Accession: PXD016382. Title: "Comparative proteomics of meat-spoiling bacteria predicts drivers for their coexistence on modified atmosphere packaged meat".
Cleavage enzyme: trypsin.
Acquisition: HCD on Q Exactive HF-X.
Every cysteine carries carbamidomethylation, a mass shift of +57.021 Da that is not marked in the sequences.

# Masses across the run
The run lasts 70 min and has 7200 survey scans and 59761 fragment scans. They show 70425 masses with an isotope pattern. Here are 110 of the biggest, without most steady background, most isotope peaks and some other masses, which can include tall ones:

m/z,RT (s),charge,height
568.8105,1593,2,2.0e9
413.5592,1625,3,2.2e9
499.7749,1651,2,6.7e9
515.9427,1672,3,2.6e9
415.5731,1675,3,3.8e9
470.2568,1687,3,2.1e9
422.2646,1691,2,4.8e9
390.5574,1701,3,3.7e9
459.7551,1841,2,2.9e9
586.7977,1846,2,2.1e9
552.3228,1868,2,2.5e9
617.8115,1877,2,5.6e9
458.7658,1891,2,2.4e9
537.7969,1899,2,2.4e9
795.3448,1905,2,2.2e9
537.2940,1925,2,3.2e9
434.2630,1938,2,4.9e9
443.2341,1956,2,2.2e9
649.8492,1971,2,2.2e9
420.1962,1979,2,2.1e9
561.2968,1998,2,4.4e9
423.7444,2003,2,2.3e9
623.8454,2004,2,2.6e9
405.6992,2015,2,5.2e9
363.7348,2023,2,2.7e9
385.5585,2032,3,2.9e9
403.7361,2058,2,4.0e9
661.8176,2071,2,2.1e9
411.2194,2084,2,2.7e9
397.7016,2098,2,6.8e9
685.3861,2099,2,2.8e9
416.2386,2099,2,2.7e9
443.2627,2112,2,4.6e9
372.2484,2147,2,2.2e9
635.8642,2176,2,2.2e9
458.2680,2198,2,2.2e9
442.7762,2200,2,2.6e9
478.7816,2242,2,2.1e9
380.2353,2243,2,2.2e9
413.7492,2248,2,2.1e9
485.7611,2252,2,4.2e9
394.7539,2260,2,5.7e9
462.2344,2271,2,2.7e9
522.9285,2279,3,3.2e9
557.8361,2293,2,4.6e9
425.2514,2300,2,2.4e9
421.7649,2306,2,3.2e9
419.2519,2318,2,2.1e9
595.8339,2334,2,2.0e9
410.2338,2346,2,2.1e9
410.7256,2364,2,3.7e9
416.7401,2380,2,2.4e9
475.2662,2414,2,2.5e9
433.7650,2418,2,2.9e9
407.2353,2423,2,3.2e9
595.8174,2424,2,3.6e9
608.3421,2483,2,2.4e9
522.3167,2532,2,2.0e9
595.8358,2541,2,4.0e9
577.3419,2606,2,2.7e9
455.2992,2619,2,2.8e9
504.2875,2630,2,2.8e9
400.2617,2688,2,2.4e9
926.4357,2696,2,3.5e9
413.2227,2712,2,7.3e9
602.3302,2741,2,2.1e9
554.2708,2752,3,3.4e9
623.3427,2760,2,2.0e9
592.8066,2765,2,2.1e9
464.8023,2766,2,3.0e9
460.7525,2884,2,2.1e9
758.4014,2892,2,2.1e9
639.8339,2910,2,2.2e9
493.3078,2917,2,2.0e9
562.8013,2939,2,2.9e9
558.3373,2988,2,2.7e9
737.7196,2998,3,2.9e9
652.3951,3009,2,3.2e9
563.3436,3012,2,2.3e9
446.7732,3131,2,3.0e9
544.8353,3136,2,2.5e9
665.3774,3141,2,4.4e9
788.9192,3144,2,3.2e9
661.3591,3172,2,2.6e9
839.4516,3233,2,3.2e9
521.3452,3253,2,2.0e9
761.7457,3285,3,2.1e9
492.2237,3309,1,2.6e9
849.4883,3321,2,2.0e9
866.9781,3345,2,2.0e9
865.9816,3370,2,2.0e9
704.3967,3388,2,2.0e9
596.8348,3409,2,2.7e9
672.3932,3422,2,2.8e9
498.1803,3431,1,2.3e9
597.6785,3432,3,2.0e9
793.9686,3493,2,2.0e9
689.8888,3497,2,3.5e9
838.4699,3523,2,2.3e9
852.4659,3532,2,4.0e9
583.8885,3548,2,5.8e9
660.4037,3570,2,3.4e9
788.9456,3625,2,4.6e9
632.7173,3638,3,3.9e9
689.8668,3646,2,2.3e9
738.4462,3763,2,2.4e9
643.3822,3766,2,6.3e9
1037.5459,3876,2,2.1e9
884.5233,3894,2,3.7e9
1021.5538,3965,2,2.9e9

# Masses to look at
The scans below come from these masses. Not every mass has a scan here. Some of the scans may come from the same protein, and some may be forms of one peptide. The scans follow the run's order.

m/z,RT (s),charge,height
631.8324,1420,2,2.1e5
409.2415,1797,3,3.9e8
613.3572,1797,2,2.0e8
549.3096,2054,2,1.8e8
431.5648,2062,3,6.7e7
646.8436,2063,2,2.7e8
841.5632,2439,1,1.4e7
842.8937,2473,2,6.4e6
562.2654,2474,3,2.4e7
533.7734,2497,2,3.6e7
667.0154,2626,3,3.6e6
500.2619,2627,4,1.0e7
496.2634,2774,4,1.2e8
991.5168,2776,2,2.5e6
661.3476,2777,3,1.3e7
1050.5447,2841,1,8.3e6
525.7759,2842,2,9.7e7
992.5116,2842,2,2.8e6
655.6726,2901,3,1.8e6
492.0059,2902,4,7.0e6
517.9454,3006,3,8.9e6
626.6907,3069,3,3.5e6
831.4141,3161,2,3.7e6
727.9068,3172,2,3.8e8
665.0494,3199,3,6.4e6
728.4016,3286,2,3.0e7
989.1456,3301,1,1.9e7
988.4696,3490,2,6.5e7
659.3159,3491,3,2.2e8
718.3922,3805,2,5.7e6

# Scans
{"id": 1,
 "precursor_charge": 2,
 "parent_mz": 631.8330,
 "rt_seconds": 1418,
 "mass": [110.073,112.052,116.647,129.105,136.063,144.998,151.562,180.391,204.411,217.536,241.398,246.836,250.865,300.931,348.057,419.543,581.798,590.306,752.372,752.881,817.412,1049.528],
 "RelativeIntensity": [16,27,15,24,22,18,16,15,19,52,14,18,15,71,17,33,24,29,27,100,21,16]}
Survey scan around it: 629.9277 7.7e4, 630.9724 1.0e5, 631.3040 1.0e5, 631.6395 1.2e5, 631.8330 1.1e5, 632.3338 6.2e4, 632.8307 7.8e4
Peptide candidates: no confident match

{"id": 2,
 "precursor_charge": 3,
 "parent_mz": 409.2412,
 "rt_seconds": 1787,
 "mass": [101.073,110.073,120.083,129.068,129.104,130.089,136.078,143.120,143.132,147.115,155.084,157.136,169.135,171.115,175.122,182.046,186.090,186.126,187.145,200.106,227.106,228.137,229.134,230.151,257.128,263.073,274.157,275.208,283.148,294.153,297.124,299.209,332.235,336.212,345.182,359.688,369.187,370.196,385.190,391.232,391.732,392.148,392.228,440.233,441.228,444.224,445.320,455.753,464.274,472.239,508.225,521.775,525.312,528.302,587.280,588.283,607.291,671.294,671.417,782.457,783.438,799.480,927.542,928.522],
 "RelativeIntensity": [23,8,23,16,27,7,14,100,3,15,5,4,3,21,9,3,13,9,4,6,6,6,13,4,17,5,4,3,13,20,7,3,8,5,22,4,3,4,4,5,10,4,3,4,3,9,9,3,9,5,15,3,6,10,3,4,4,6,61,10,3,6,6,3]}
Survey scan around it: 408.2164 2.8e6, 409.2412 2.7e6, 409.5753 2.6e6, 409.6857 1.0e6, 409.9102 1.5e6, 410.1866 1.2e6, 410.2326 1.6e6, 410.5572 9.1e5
Peptide candidates:
#1 GLGAGAQPEIGKK	99%
Assigned peaks:
* 143.120 = a2
* 671.417 = y6
* 129.104 = y1-H2O
* 101.073 = Imm-Q
* 171.115 = b2
* 257.128 = int(GAQ)
* 129.068 = int(GA)
* 147.115 = y1
* 186.090 = int(GAG)
* 782.457 = y7-NH3
* 528.302 = y11++
* 391.732 = y7-NH3++
* 464.274 = y9++
* 445.320 = y4
* 186.126 = int(GK)
* 332.235 = y3
* 130.089 = y1-NH3
* 927.542 = y9
* 200.106 = int(AQ)
* 228.137 = b3
* 227.106 = int(PE)
* 525.312 = int(PEIGK)
* 799.480 = y7
* 336.212 = y6++

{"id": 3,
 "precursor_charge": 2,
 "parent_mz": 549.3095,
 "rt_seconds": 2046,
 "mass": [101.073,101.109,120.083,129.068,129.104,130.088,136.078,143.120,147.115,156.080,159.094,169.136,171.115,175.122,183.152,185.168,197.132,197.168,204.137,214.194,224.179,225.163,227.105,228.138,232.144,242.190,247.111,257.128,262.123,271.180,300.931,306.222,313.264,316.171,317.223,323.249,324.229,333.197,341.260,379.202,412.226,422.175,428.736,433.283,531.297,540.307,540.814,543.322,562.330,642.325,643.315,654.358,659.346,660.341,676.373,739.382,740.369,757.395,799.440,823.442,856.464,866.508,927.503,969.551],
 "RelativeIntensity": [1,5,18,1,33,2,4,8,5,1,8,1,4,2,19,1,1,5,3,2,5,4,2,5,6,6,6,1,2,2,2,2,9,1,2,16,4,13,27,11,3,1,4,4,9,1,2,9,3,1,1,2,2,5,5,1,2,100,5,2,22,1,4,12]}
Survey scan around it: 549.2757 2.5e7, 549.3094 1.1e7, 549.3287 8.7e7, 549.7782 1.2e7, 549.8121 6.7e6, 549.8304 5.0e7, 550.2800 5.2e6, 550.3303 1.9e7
Against scan 2, this peptide measures about 128.10 Da lighter. The peaks in common include scan 2's b2, b3 and y1. Moved by the same mass: scan 2's y3 to 204.137 (y2 here), y4 to 317.223 (y3 here), y6 to 543.322 (y5 here), y9 to 799.440 (y8 here).
Peptide candidates:
#1 GLGAGAQPEIGK	90%
Assigned peaks:
* 129.104 = y1-H2O
* 543.322 = y5
* 143.120 = a2
* 799.440 = y8
* 101.109 = Imm-K
* 147.115 = y1
* 228.138 = b3
* 927.503 = y10
* 171.115 = b2
* 204.137 = y2
* 654.358 = y6-NH3
* 130.088 = y1-NH3
* 317.223 = y3
* 540.307 = p-H2O++
* 101.073 = Imm-Q
Further peaks fit a co-eluting peptide: KLVPEGIEGR, charge 2, m/z 549.33; its peaks: y1 175.122, y2 232.144, b2 242.190, b3 341.260, y5 531.297, y6 660.341, y7 757.395, y8 856.464, b8 866.508, y9 969.551

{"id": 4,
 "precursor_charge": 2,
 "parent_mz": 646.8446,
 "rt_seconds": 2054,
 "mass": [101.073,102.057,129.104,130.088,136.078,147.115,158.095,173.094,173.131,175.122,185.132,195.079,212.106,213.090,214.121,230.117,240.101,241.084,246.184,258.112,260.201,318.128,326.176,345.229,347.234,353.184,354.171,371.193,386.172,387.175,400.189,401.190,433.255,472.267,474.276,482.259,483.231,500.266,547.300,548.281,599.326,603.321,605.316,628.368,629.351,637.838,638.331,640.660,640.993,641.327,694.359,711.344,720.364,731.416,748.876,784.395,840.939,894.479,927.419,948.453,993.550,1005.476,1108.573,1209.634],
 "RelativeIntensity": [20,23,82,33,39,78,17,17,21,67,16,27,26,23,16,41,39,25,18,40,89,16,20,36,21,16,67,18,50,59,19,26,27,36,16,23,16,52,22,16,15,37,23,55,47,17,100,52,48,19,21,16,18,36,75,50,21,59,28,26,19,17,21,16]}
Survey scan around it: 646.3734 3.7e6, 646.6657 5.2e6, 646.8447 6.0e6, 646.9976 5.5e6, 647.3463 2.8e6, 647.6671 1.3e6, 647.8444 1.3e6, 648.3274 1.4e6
Peptide candidates:
#1 RLEAEGYEGIR	99%
Assigned peaks:
* 638.331 = p-NH3++
* 175.122 = y1
* 136.078 = Imm-Y
* 345.229 = y3
* 948.453 = b8
* 102.057 = Imm-E
* 694.359 = y6
* 637.838 = p-H2O++
* 1005.476 = b9
* 158.095 = y1-NH3
* 474.276 = y4
* 599.326 = b5

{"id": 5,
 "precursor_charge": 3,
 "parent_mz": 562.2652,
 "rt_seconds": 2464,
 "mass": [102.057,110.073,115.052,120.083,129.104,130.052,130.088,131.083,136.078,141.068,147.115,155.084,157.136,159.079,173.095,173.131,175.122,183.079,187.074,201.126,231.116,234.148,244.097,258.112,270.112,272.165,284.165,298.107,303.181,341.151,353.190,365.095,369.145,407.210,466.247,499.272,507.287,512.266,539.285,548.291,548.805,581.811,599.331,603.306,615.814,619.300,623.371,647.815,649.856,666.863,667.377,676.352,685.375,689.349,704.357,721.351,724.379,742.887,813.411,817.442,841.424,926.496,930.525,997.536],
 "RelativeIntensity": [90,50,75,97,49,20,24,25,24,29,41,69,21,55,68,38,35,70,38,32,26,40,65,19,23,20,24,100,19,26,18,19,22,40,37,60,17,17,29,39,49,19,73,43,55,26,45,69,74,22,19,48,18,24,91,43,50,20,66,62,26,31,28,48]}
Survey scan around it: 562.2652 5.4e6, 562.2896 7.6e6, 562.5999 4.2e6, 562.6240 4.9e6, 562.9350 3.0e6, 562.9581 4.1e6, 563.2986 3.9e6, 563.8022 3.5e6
Peptide candidates:
#1 GGEFGCM(ox)IITHYQR	99%
Assigned peaks:
* 120.083 = Imm-F
* 704.357 = y5
* 102.057 = Imm-E
* 115.052 = b2
* 647.815 = y10++
* 244.097 = b3
* 817.442 = y6
* 615.814 = y10-CH4SO++
* 110.073 = Imm-H
* 721.351 = y11++
* 603.306 = y4
* 466.247 = y3
* 175.122 = y1
* 539.285 = y8++
* 930.525 = y7
* 619.300 = y9++
* 136.078 = Imm-Y
* 689.349 = y11-CH4SO++
* 303.181 = y2
* 507.287 = y8-CH4SO++
Further peaks fit a co-eluting peptide: EADATTVALHQWQSK, charge 3, m/z 562.29; its peaks: y1 147.115, y2 234.148, y4 548.291, y5 676.352, y6 813.411, y7 926.496, y8 997.536

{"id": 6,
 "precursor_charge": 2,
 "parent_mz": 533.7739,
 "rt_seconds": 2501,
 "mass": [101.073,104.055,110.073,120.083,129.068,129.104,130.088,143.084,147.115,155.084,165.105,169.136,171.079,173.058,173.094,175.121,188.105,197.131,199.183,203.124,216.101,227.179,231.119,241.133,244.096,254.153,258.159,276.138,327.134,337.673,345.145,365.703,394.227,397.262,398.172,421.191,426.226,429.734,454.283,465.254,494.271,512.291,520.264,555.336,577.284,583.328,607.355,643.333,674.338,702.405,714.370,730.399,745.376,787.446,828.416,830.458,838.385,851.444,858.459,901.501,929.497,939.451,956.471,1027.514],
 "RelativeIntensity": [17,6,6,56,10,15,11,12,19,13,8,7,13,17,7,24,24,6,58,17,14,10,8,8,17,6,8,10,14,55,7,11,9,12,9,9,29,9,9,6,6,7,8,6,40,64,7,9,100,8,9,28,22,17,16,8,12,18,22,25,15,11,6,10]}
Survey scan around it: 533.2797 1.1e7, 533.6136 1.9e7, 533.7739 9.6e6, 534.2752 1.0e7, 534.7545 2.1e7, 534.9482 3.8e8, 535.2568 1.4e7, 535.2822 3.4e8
Peptide candidates:
#1 NTPM(ox)LEAFK	98%
Assigned peaks:
* 120.083 = Imm-F
* 426.226 = y7++
* 188.105 = a2
* 147.115 = y1
* 851.444 = y7
* 787.446 = y7-CH4SO
* 129.104 = y1-H2O
* 216.101 = b2
* 130.088 = y1-NH3
* 394.227 = y7-CH4SO++
* 607.355 = y5
* 494.271 = y4
* 104.055 = Imm-M

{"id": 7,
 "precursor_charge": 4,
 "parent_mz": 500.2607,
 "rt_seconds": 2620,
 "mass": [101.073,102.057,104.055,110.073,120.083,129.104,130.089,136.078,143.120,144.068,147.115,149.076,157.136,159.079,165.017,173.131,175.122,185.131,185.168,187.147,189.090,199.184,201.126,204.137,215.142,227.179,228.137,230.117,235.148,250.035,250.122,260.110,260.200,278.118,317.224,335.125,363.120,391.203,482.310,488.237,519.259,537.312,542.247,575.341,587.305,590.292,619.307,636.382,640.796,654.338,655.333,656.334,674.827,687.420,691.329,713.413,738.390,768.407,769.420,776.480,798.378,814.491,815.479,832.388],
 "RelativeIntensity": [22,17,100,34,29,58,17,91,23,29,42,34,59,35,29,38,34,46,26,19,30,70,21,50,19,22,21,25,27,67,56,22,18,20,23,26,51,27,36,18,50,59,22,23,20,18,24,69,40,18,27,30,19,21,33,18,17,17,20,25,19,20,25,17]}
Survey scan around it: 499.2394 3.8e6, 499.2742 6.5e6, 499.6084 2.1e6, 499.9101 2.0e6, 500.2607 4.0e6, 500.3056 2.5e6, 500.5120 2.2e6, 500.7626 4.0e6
Peptide candidates:
#1 LLNYITPDHVHVM(ox)MNGK	55%
#2 LLNYITPDHVHVMM(ox)NGK	35%
These differ only in where the modification sits.
Assigned peaks under the best match:
* 104.055 = Imm-M
* 136.078 = Imm-Y
* 199.184 = a2
* 129.104 = y1-H2O
* 204.137 = y2
* 147.115 = y1
* 110.073 = Imm-H
* 691.329 = y12++
* 391.203 = int(LNY)
* 815.479 = b7
* 227.179 = b2
* 130.089 = y1-NH3
* 832.388 = y7

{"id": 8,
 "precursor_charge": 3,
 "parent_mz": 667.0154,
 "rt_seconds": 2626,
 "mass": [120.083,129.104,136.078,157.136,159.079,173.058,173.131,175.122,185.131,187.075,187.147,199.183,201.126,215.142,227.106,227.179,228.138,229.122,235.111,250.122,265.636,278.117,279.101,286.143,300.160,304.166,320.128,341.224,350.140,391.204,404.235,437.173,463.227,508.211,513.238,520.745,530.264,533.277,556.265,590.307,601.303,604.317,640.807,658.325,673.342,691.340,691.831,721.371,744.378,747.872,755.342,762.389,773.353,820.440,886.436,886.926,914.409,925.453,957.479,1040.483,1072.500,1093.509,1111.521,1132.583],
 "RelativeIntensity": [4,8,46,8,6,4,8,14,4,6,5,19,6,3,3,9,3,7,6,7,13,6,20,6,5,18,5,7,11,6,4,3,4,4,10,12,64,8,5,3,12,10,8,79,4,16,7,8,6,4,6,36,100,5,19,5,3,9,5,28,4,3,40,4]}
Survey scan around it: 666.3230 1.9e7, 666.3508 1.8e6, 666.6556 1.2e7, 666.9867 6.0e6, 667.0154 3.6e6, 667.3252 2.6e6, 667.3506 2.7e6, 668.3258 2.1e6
Peptide candidates: no confident match

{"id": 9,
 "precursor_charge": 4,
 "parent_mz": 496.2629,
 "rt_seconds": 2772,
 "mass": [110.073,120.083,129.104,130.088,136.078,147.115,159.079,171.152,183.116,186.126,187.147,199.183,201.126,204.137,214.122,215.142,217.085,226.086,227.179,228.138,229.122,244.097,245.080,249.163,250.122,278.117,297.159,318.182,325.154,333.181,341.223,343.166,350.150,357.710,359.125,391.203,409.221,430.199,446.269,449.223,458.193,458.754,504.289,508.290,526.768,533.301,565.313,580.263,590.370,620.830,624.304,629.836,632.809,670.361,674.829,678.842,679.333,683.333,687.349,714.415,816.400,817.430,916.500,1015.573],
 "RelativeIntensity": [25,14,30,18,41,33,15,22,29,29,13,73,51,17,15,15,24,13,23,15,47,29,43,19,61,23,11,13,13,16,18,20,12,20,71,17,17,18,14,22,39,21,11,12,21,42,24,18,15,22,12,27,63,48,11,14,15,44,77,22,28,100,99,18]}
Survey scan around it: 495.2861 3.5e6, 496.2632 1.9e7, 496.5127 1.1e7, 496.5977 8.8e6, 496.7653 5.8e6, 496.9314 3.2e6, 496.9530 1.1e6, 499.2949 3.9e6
Peptide candidates:
#1 LLNYITPDHVHVMMNGK	99%
Assigned peaks:
* 199.183 = a2
* 632.809 = y11++
* 683.333 = y12++
* 136.078 = Imm-Y
* 147.115 = y1
* 129.104 = y1-H2O
* 186.126 = y2-H2O
* 816.400 = y7
* 110.073 = Imm-H
* 227.179 = b2
* 449.223 = y4
* 526.768 = y9++
* 130.088 = y1-NH3
* 580.263 = y5
* 341.223 = b3
* 204.137 = y2
* 391.203 = int(LNY)
* 679.333 = y6
* 318.182 = y3
* 350.150 = int(PDH)
* 504.289 = b4

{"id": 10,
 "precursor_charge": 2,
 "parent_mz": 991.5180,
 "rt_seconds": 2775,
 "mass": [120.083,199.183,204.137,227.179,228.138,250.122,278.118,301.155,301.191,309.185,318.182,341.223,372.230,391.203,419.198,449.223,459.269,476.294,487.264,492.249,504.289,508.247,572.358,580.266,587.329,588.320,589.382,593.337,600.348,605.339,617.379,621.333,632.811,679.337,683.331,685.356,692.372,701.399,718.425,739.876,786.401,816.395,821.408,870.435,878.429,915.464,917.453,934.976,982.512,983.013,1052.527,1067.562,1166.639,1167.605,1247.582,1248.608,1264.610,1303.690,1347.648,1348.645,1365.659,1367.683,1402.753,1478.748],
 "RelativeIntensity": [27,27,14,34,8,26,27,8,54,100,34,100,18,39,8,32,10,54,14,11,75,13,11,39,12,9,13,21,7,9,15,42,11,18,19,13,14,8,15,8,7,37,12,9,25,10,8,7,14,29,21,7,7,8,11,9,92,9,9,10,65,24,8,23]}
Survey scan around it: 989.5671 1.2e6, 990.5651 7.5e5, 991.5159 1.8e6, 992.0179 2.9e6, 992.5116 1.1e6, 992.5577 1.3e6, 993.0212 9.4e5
Same neutral mass as scan 9, in a different charge state and at about the same time. Shared peaks include scan 9's y2, y3, y4, y5, y6, y7, y11++ and y12++.
Peptide candidates:
#1 LLNYITPDHVHVMMNGK	99%
Assigned peaks:
* 341.223 = b3
* 1264.610 = y11
* 504.289 = b4
* 1365.659 = y12
* 476.294 = a4
* 391.203 = int(LNY)
* 580.266 = y5
* 816.395 = y7
* 227.179 = b2
* 318.182 = y3
* 449.223 = y4
* 983.013 = p-NH3++
* 199.183 = a2
* 278.118 = int(NY)
* 250.122 = int(NY-CO)
* 878.429 = y15++
* 1478.748 = y13
* 1052.527 = y9
* 683.331 = y12++
* 679.337 = y6
* 718.425 = b6
* 617.379 = b5
* 982.512 = p-H2O++
* 204.137 = y2
* 487.264 = b4-NH3
* 685.356 = int(PDHVHV)
* 589.382 = a5
* 821.408 = y14++
* 1247.582 = y11-NH3
* 492.249 = int(NYIT)
* 632.811 = y11++
* 1348.645 = y12-NH3
* 915.464 = y8
* 1347.648 = y12-H2O
* 1303.690 = b11
* 701.399 = b6-NH3
* 1402.753 = b12
* 739.876 = y13++
* 228.138 = int(LN)
* 301.155 = y3-NH3
* 600.348 = b5-NH3
* 1166.639 = b10
* 1067.562 = b9
* 934.976 = y16++

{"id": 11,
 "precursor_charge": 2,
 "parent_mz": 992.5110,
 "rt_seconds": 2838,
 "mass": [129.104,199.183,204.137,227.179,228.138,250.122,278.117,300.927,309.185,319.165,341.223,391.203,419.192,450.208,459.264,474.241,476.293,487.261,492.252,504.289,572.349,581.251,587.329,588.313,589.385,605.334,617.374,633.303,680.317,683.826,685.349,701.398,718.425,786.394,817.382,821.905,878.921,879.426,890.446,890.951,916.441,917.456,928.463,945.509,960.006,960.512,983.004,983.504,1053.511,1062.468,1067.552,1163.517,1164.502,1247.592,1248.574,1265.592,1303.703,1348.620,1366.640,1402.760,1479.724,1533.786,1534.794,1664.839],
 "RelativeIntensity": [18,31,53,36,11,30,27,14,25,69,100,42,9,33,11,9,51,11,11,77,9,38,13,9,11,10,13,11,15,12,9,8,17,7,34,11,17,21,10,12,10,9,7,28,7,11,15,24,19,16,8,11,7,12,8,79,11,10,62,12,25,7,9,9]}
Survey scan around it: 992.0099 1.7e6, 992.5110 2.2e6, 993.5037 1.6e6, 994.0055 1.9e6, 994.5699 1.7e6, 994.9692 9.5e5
Peptide candidates:
#1 LLNYITPDHVHVMMN(deam)GK selected as M+1	90%
Assigned peaks:
* 341.223 = b3
* 1265.592 = y11
* 504.289 = b4
* 319.165 = y3
* 1366.640 = y12
* 204.137 = y2
* 476.293 = a4
* 391.203 = int(LNY)
* 581.251 = y5
* 227.179 = b2
* 817.382 = y7
* 450.208 = y4
* 199.183 = a2
* 250.122 = int(NY-CO)
* 278.117 = int(NY)
* 1479.724 = y13
* 983.504 = p-NH3++
* 879.426 = y15++ isotope
* 1053.511 = y9
* 129.104 = y1-H2O
* 878.921 = y15++
* 718.425 = b6
* 983.004 = p-H2O++
* 680.317 = y6
* 617.374 = b5
* 890.951 = b15++ isotope
* 1402.760 = b12
* 683.826 = y12++
* 1247.592 = y11-H2O
* 821.905 = y14++
* 487.261 = b4-NH3
* 1303.703 = b11
* 492.252 = int(NYIT)
* 633.303 = y11++
* 228.138 = int(LN)
* 916.441 = y8
* 890.446 = b15++
* 1348.620 = y12-H2O
* 685.349 = int(PDHVHV)
* 1664.839 = b14
* 1067.552 = b9
* 1248.574 = y11-NH3
* 701.398 = b6-NH3

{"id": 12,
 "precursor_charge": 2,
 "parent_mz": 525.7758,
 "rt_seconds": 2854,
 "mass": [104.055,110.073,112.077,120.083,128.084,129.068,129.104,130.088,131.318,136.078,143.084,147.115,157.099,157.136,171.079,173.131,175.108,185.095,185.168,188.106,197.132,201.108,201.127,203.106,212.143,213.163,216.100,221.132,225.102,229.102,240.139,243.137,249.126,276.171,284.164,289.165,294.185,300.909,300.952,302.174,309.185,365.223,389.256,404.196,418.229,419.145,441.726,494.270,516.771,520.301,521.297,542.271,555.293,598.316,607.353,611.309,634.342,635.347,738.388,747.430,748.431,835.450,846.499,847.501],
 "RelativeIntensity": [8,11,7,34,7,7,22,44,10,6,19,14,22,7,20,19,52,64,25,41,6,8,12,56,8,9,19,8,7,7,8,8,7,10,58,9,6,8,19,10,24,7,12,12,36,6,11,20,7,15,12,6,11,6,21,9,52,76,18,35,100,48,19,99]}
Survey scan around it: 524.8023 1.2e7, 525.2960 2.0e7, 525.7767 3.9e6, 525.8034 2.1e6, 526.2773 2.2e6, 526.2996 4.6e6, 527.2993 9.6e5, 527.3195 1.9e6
Against scan 6, this peptide measures about 16.00 Da lighter. Shared peaks include scan 6's b2, y1, y4 and y5. Moved by the same mass, divided by the ion's charge: that scan's y7 to 835.450, y7++ to 418.229.
Peptide candidates:
#1 NTPMLEAFK	99%
Assigned peaks:
* 835.450 = y7
* 130.088 = y1-NH3
* 188.106 = a2
* 418.229 = y7++
* 120.083 = Imm-F
* 129.104 = y1-H2O
* 607.353 = y5
* 494.270 = y4
* 216.100 = b2
* 147.115 = y1
* 104.055 = Imm-M
* 516.771 = p-H2O++
* 365.223 = y3
* 542.271 = int(PMLEA)
* 294.185 = y2
Further peaks fit a co-eluting peptide: TTVINMITR, charge 2, m/z 524.80; its peaks: b2 203.106, y2 276.171, b3 302.174, y3 389.256, y4 520.301, y5 634.342, y6 747.430, y7 846.499

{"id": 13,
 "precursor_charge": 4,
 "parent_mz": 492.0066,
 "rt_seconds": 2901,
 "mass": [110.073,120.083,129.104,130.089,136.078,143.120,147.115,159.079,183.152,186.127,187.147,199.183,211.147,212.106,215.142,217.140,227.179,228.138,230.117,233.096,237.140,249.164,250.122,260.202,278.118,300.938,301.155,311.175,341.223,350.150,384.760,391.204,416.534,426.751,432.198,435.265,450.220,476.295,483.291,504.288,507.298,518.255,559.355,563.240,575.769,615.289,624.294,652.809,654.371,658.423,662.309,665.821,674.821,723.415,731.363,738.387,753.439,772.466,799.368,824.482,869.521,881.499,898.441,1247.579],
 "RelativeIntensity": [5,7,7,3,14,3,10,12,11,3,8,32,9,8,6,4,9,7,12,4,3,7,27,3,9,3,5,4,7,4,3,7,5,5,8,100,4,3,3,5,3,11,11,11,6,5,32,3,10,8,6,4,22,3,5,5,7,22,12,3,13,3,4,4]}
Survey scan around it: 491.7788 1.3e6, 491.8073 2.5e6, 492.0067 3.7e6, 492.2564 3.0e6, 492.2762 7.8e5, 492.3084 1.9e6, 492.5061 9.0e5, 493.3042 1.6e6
Relative to scan 10, this peptide measures about 17.02 Da lighter. Shared peaks include scan 10's b2, b3 and b4. Moved by the same mass: that scan's y3 to 301.155, y4 to 432.198, y5 to 563.240, y6 to 662.309, y7 to 799.368.
Peptide candidates:
#1 LLNYITPDHVHVMMN(-nh3)GK	75%
Assigned peaks:
* 199.183 = a2
* 624.294 = y11++
* 674.821 = y12++
* 136.078 = Imm-Y
* 799.368 = y7
* 518.255 = y9++
* 563.240 = y5
* 147.115 = y1
* 227.179 = b2
* 432.198 = y4
* 129.104 = y1-H2O
* 341.223 = b3
* 391.204 = int(LNY)
* 575.769 = y10++
* 662.309 = y6
* 110.073 = Imm-H
* 615.289 = y11-H2O++
* 504.288 = b4
* 731.363 = y13++
* 416.534 = y11+++
* 301.155 = y3
* 898.441 = y8
* 665.821 = y12-H2O++
* 1247.579 = y11
* 350.150 = int(PDH)
* 450.220 = y12+++
* 130.089 = y1-NH3
* 476.295 = a4
* 186.127 = y2-H2O

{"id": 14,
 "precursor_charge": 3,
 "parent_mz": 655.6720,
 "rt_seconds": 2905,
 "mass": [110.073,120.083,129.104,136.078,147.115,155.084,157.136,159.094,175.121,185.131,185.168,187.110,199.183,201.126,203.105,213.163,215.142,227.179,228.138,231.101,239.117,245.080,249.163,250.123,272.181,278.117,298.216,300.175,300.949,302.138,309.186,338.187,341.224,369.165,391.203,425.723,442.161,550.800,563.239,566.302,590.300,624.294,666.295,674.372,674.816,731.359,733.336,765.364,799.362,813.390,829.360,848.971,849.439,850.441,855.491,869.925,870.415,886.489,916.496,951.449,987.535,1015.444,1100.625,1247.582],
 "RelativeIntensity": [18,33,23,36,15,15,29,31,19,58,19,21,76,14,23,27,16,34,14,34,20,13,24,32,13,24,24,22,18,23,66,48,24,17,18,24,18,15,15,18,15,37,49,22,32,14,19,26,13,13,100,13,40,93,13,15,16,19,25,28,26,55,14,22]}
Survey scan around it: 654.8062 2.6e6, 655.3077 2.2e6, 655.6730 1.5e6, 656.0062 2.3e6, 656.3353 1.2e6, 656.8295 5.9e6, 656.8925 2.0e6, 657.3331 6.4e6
Against scan 10, the neutral mass is about 17.03 Da lighter. Recurring here: that scan's b2 and b3. Shifted by that mass, divided by the ion's charge: that scan's y5 to 563.239, y7 to 799.362, y11 to 1247.582, y11++ to 624.294, y12++ to 674.816.
Peptide candidates:
#1 LLNYITPDHVHVMMN(-nh3)GK	55%
Assigned peaks:
* 199.183 = a2
* 666.295 = y12-NH3++
* 624.294 = y11++
* 136.078 = Imm-Y
* 227.179 = b2
* 674.816 = y12++
* 341.224 = b3
* 129.104 = y1-H2O
* 1247.582 = y11
* 187.110 = y2-NH3
* 110.073 = Imm-H
* 391.203 = int(LNY)
* 869.925 = y15++
* 563.239 = y5
* 147.115 = y1
* 731.359 = y13++
* 799.362 = y7

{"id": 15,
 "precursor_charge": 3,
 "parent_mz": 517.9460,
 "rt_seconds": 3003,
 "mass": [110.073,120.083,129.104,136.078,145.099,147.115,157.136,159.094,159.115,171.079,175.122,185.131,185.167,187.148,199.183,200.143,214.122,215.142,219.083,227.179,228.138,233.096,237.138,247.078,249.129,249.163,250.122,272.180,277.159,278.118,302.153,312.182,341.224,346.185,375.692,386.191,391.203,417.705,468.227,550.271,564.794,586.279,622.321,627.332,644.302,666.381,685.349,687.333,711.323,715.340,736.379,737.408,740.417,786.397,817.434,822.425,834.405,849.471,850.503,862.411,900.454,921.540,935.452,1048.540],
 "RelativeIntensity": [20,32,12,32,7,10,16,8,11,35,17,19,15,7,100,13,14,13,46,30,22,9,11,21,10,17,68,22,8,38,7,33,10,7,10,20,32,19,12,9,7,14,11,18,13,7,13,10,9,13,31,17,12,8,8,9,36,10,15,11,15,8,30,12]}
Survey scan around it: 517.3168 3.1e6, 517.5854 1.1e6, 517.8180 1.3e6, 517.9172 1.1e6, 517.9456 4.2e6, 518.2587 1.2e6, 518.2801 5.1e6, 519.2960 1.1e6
Compared with scan 10, the neutral mass is about 430.21 Da lighter. Shared peaks include that scan's b2 and b3. Moved by the same mass, divided by the ion's charge: that scan's y6 to 249.129 (y2 here), y7 to 386.191 (y3 here), y9 to 622.321 (y5 here), y11 to 834.405 (y7 here), y11++ to 417.705 (y7++ here).
Peptide candidates:
#1 LLNYITPDHVHVM	99%
Assigned peaks:
* 199.183 = a2
* 834.405 = y7
* 136.078 = Imm-Y
* 391.203 = int(LNY)
* 935.452 = y8
* 227.179 = b2
* 386.191 = y3
* 110.073 = Imm-H
* 417.705 = y7++
* 586.279 = int(PDHVH)
* 685.349 = int(PDHVHV)
* 468.227 = y8++
* 1048.540 = y9
* 622.321 = y5
* 249.129 = y2
* 341.224 = b3

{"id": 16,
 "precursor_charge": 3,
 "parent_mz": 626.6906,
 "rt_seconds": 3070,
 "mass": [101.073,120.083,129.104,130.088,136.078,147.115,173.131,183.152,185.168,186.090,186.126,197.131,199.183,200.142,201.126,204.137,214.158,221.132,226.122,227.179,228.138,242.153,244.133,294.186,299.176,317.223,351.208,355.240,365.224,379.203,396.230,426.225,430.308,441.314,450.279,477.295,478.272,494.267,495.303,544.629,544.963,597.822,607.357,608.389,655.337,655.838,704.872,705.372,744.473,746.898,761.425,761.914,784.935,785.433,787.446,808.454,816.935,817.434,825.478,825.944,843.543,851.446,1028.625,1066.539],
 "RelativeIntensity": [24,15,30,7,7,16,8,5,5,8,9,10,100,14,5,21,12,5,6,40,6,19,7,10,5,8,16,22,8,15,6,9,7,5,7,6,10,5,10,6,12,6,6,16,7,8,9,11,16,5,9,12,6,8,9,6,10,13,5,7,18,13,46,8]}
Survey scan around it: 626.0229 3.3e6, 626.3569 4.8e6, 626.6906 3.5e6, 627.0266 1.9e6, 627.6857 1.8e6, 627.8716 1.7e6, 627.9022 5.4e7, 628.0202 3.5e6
Peptide candidates:
#1 LLQIVDKNTPM(ox)LEAFK selected as M+2	98%
Assigned peaks:
* 199.183 = a2
* 227.179 = b2
* 129.104 = y1-H2O
* 101.073 = Imm-Q
* 355.240 = b3
* 147.115 = y1
* 120.083 = Imm-F
* 851.446 = y7
* 817.434 = y14-NH3++ isotope
* 705.372 = y12++ isotope
* 816.935 = y14-NH3++
* 294.186 = y2
* 787.446 = y7-CH4SO
* 426.225 = y7++
* 704.872 = y12++
* 655.838 = y11++ isotope
* 365.224 = y3
* 1066.539 = y9
* 130.088 = y1-NH3
* 655.337 = y11++
* 597.822 = y10++
* 607.357 = y5
* 494.267 = y4

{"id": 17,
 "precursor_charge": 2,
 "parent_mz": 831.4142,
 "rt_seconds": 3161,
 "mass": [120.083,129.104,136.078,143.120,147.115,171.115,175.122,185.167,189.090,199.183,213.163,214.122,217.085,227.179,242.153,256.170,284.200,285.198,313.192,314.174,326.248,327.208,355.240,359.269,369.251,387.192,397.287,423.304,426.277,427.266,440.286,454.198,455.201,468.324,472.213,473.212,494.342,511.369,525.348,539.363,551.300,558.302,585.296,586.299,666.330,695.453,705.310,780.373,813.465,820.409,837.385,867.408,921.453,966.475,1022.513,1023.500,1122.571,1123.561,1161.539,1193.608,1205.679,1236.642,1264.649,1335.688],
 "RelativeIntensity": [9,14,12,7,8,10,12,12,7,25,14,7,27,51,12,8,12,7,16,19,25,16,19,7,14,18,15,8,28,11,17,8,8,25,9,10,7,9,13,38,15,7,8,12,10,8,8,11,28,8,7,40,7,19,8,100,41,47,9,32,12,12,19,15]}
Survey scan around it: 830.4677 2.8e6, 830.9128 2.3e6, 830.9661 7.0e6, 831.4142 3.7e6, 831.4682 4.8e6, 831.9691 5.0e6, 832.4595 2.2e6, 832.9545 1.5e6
Peptide candidates:
#1 SELGIELDVKEEAND selected as M+1	50%
Assigned peaks:
* 217.085 = b2
* 387.192 = b4
* 666.330 = y12++
* 1161.539 = y10
* 705.310 = y6
* 189.090 = a2

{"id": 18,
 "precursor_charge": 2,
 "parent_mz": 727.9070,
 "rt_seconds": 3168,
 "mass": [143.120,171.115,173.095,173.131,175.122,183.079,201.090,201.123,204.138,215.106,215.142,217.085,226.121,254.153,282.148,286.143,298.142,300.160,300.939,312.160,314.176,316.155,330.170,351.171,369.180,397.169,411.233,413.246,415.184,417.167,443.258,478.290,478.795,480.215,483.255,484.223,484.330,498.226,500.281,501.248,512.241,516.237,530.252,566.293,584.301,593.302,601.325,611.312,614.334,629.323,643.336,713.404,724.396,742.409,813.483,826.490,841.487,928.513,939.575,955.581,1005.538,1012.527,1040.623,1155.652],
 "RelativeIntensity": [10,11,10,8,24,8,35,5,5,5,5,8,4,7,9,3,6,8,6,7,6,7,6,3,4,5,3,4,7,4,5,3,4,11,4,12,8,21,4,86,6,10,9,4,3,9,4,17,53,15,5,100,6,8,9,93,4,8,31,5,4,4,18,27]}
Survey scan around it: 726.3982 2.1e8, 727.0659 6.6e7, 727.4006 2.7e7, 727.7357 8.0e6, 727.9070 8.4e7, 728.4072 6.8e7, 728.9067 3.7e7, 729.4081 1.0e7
Peptide candidates:
#1 EAVDTLIVIPNDR	99%
Assigned peaks:
* 713.404 = y6
* 826.490 = y7
* 501.248 = y4
* 614.334 = y5
* 201.090 = b2
* 939.575 = y8
* 1155.652 = y10
* 175.122 = y1
* 498.226 = b5-H2O
* 1040.623 = y9
* 611.312 = b6-H2O
* 629.323 = b6
* 484.223 = y4-NH3
* 171.115 = int(AV)
* 173.095 = a2
* 516.237 = b5
* 143.120 = int(AV-CO)
* 282.148 = b3-H2O
* 217.085 = int(DT)
* 300.160 = b3
* 183.079 = b2-H2O
* 742.409 = b7
* 312.160 = int(DTL-H2O)
* 415.184 = b4
* 316.155 = int(VDT)
* 330.170 = int(DTL)
* 298.142 = int(VDT-H2O)
* 724.396 = b7-H2O
* 215.106 = int(VD)
* 443.258 = int(DTLI)
* 215.142 = int(TL)
* 601.325 = a6
* 286.143 = int(AVD)

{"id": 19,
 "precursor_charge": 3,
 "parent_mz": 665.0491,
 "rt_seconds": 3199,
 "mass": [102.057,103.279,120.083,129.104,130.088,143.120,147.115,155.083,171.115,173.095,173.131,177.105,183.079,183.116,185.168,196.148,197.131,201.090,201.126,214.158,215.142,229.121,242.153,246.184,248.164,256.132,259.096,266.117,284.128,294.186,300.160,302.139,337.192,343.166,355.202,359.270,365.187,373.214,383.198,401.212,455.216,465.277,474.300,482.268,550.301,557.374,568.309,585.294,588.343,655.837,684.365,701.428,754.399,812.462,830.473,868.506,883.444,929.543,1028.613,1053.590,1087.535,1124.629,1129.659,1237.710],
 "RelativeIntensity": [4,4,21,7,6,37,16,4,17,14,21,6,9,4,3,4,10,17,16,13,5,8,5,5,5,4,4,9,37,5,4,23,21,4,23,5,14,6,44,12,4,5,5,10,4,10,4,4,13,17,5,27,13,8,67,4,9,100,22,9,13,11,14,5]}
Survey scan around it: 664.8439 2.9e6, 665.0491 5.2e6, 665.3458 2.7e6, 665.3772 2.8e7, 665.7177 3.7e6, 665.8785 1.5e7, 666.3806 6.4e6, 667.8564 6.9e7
Peptide candidates:
#1 TAVVEGLAQKIVNSEVPQ(-nh3)K	25%
Assigned peaks:
* 355.202 = y3
* 337.192 = y3-H2O
* 147.115 = y1
* 173.095 = b2
* 1124.629 = y10
* 482.268 = b5-H2O
* 129.104 = y1-H2O
* 130.088 = y1-NH3
* 155.083 = b2-H2O
* 102.057 = Imm-E
* 868.506 = b17++

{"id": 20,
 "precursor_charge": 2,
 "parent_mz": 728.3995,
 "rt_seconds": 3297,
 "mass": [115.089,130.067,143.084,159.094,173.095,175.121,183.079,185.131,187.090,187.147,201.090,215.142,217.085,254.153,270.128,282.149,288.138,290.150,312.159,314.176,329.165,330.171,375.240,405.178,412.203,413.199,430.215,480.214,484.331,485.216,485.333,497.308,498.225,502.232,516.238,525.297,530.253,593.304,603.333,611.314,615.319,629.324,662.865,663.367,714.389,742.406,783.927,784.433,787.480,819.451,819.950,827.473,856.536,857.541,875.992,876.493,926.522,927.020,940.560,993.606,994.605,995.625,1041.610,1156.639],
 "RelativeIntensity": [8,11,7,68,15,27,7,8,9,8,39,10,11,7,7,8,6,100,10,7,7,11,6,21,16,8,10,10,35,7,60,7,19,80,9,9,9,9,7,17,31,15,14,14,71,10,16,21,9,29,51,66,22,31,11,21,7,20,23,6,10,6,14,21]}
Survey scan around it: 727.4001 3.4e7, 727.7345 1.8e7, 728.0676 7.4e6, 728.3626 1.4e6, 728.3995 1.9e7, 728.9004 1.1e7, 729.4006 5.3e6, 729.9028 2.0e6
Against scan 18, this peptide measures about 0.98 Da heavier. Shared peaks include that scan's b2, b5, b6, b7 and y1. Moved by the same mass: that scan's y4 to 502.232, y5 to 615.319, y6 to 714.389, y7 to 827.473, y8 to 940.560.
Peptide candidates:
#1 EAVDTLIVIPN(deam)DR	99%
Assigned peaks:
* 290.150 = y2
* 502.232 = y4
* 714.389 = y6
* 827.473 = y7
* 201.090 = b2
* 615.319 = y5
* 175.121 = y1
* 940.560 = y8
* 1156.639 = y10
* 405.178 = y3
* 498.225 = b5-H2O
* 611.314 = b6-H2O
* 629.324 = b6
* 173.095 = a2
* 1041.610 = y9
* 217.085 = int(DT)
* 330.171 = int(DTL)
* 312.159 = int(DTL-H2O)
* 742.406 = b7
* 215.142 = int(TL)
* 516.238 = b5
* 282.149 = b3-H2O
* 187.147 = int(TL-CO)
* 183.079 = b2-H2O

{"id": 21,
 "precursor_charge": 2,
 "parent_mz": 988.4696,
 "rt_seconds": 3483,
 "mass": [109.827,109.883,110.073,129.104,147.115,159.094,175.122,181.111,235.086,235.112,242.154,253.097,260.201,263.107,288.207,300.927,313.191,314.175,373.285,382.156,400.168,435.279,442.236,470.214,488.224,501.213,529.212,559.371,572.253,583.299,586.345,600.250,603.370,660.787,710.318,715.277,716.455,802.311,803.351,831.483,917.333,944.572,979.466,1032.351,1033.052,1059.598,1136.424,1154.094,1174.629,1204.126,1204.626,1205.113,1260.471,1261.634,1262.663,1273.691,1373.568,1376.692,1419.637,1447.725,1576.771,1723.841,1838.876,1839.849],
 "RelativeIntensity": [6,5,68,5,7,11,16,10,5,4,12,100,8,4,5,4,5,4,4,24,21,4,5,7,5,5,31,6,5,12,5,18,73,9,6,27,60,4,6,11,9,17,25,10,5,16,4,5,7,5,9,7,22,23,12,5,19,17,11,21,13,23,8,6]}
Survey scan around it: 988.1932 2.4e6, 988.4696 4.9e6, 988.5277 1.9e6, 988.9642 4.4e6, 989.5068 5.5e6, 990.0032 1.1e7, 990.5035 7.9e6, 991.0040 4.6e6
Peptide candidates:
#1 HDFEADSDDLDIPAFLR	99%
Assigned peaks:
* 253.097 = b2
* 603.370 = y5
* 110.073 = Imm-H
* 716.455 = y6
* 529.212 = b4
* 715.277 = b6
* 979.466 = p-H2O++
* 382.156 = b3-H2O
* 1723.841 = y15
* 1260.471 = b11
* 1447.725 = y13
* 400.168 = b3
* 1373.568 = b12
* 600.250 = b5
* 944.572 = y8
* 1376.692 = y12
* 175.122 = y1
* 1059.598 = y9
* 1576.771 = y14
* 831.483 = y7
* 917.333 = b8
* 1838.876 = y16
* 1174.629 = y10
* 288.207 = y2
* 586.345 = y5-NH3
* 235.086 = b2-H2O
* 572.253 = a5
* 501.213 = a4
* 235.112 = int(DF-CO)
* 263.107 = int(DF)
* 435.279 = y3
* 802.311 = b7
Further peaks fit a co-eluting peptide: GALAELTNQFDSNLTIKQEGEEITIAR, charge 3, m/z 987.86; its peaks: b3 242.154, b4 313.191, b5 442.236, y11 1273.691

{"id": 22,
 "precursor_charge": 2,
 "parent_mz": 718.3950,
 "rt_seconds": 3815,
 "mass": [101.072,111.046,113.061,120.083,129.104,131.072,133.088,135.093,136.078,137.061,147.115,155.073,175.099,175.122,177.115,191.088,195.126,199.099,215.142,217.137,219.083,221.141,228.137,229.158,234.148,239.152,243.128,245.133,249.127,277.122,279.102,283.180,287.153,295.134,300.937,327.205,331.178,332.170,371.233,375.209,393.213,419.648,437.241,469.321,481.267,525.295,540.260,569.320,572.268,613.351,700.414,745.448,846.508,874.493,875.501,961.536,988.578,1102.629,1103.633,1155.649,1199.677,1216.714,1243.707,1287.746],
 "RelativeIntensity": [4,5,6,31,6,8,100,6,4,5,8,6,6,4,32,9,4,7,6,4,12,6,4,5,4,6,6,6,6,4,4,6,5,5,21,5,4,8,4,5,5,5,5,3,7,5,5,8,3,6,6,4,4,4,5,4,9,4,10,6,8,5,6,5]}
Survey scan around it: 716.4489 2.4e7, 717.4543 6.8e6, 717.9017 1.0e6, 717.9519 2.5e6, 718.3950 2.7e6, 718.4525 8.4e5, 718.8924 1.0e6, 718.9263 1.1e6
Peptide candidates: no confident match

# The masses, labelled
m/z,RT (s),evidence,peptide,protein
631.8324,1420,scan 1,unknown,-
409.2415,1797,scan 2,GLGAGAQPEIGKK,ftsZ
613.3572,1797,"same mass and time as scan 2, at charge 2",GLGAGAQPEIGKK,ftsZ
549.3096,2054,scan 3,GLGAGAQPEIGK,ftsZ
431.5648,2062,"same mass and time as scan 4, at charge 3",RLEAEGYEGIR,sufC
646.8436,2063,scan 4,RLEAEGYEGIR,sufC
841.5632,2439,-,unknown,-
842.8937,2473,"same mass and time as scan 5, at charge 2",GGEFGCM(ox)IITHYQR,sufC
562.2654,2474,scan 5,GGEFGCM(ox)IITHYQR,sufC
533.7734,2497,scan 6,NTPM(ox)LEAFK,ftsZ
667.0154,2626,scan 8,unknown,-
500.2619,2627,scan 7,LLNYITPDHVHVM(ox)MNGK (site uncertain),sufC
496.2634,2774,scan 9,LLNYITPDHVHVMMNGK,sufC
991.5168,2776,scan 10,LLNYITPDHVHVMMNGK,sufC
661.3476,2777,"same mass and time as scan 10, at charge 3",LLNYITPDHVHVMMNGK,sufC
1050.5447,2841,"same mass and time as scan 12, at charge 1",NTPMLEAFK,ftsZ
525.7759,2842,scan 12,NTPMLEAFK,ftsZ
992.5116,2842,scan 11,LLNYITPDHVHVMMN(deam)GK selected as M+1,sufC
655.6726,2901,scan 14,LLNYITPDHVHVMMN(-nh3)GK (uncertain),"sufC, if the peptide is right"
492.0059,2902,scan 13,LLNYITPDHVHVMMN(-nh3)GK (uncertain),"sufC, if the peptide is right"
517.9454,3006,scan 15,LLNYITPDHVHVM,sufC
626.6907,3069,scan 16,LLQIVDKNTPM(ox)LEAFK selected as M+2,ftsZ
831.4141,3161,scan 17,SELGIELDVKEEAND selected as M+1 (only a guess),"sufC, if the peptide is right"
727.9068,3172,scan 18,EAVDTLIVIPNDR,ftsZ
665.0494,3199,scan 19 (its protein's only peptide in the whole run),TAVVEGLAQKIVNSEVPQ(-nh3)K (only a guess),"ATP-dependent Clp protease ATP-binding subunit (A0A5F0MEA2), if the peptide is right (rests on one peptide)"
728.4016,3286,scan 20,EAVDTLIVIPN(deam)DR,ftsZ
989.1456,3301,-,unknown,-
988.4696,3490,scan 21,HDFEADSDDLDIPAFLR,ftsZ
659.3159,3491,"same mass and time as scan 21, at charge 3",HDFEADSDDLDIPAFLR,ftsZ
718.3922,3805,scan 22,unknown,-

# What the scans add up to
- Scans 2, 3, 6, 12, 16, 18, 20 and 21: 6 peptides of Cell division protein FtsZ (ftsZ, A0A1D2K4K9). These scans cover residues 68-80, 156-184 and 354-370 of its 376 residues.
- Scans 4, 5, 7, 9, 10, 11 and 15: 4 peptides of Fe-S cluster assembly ATPase SufC (sufC, A0A291KH10). These scans cover residues 195-225 and 237-247 of its 262 residues. Scans 13, 14 and 17 may belong here too.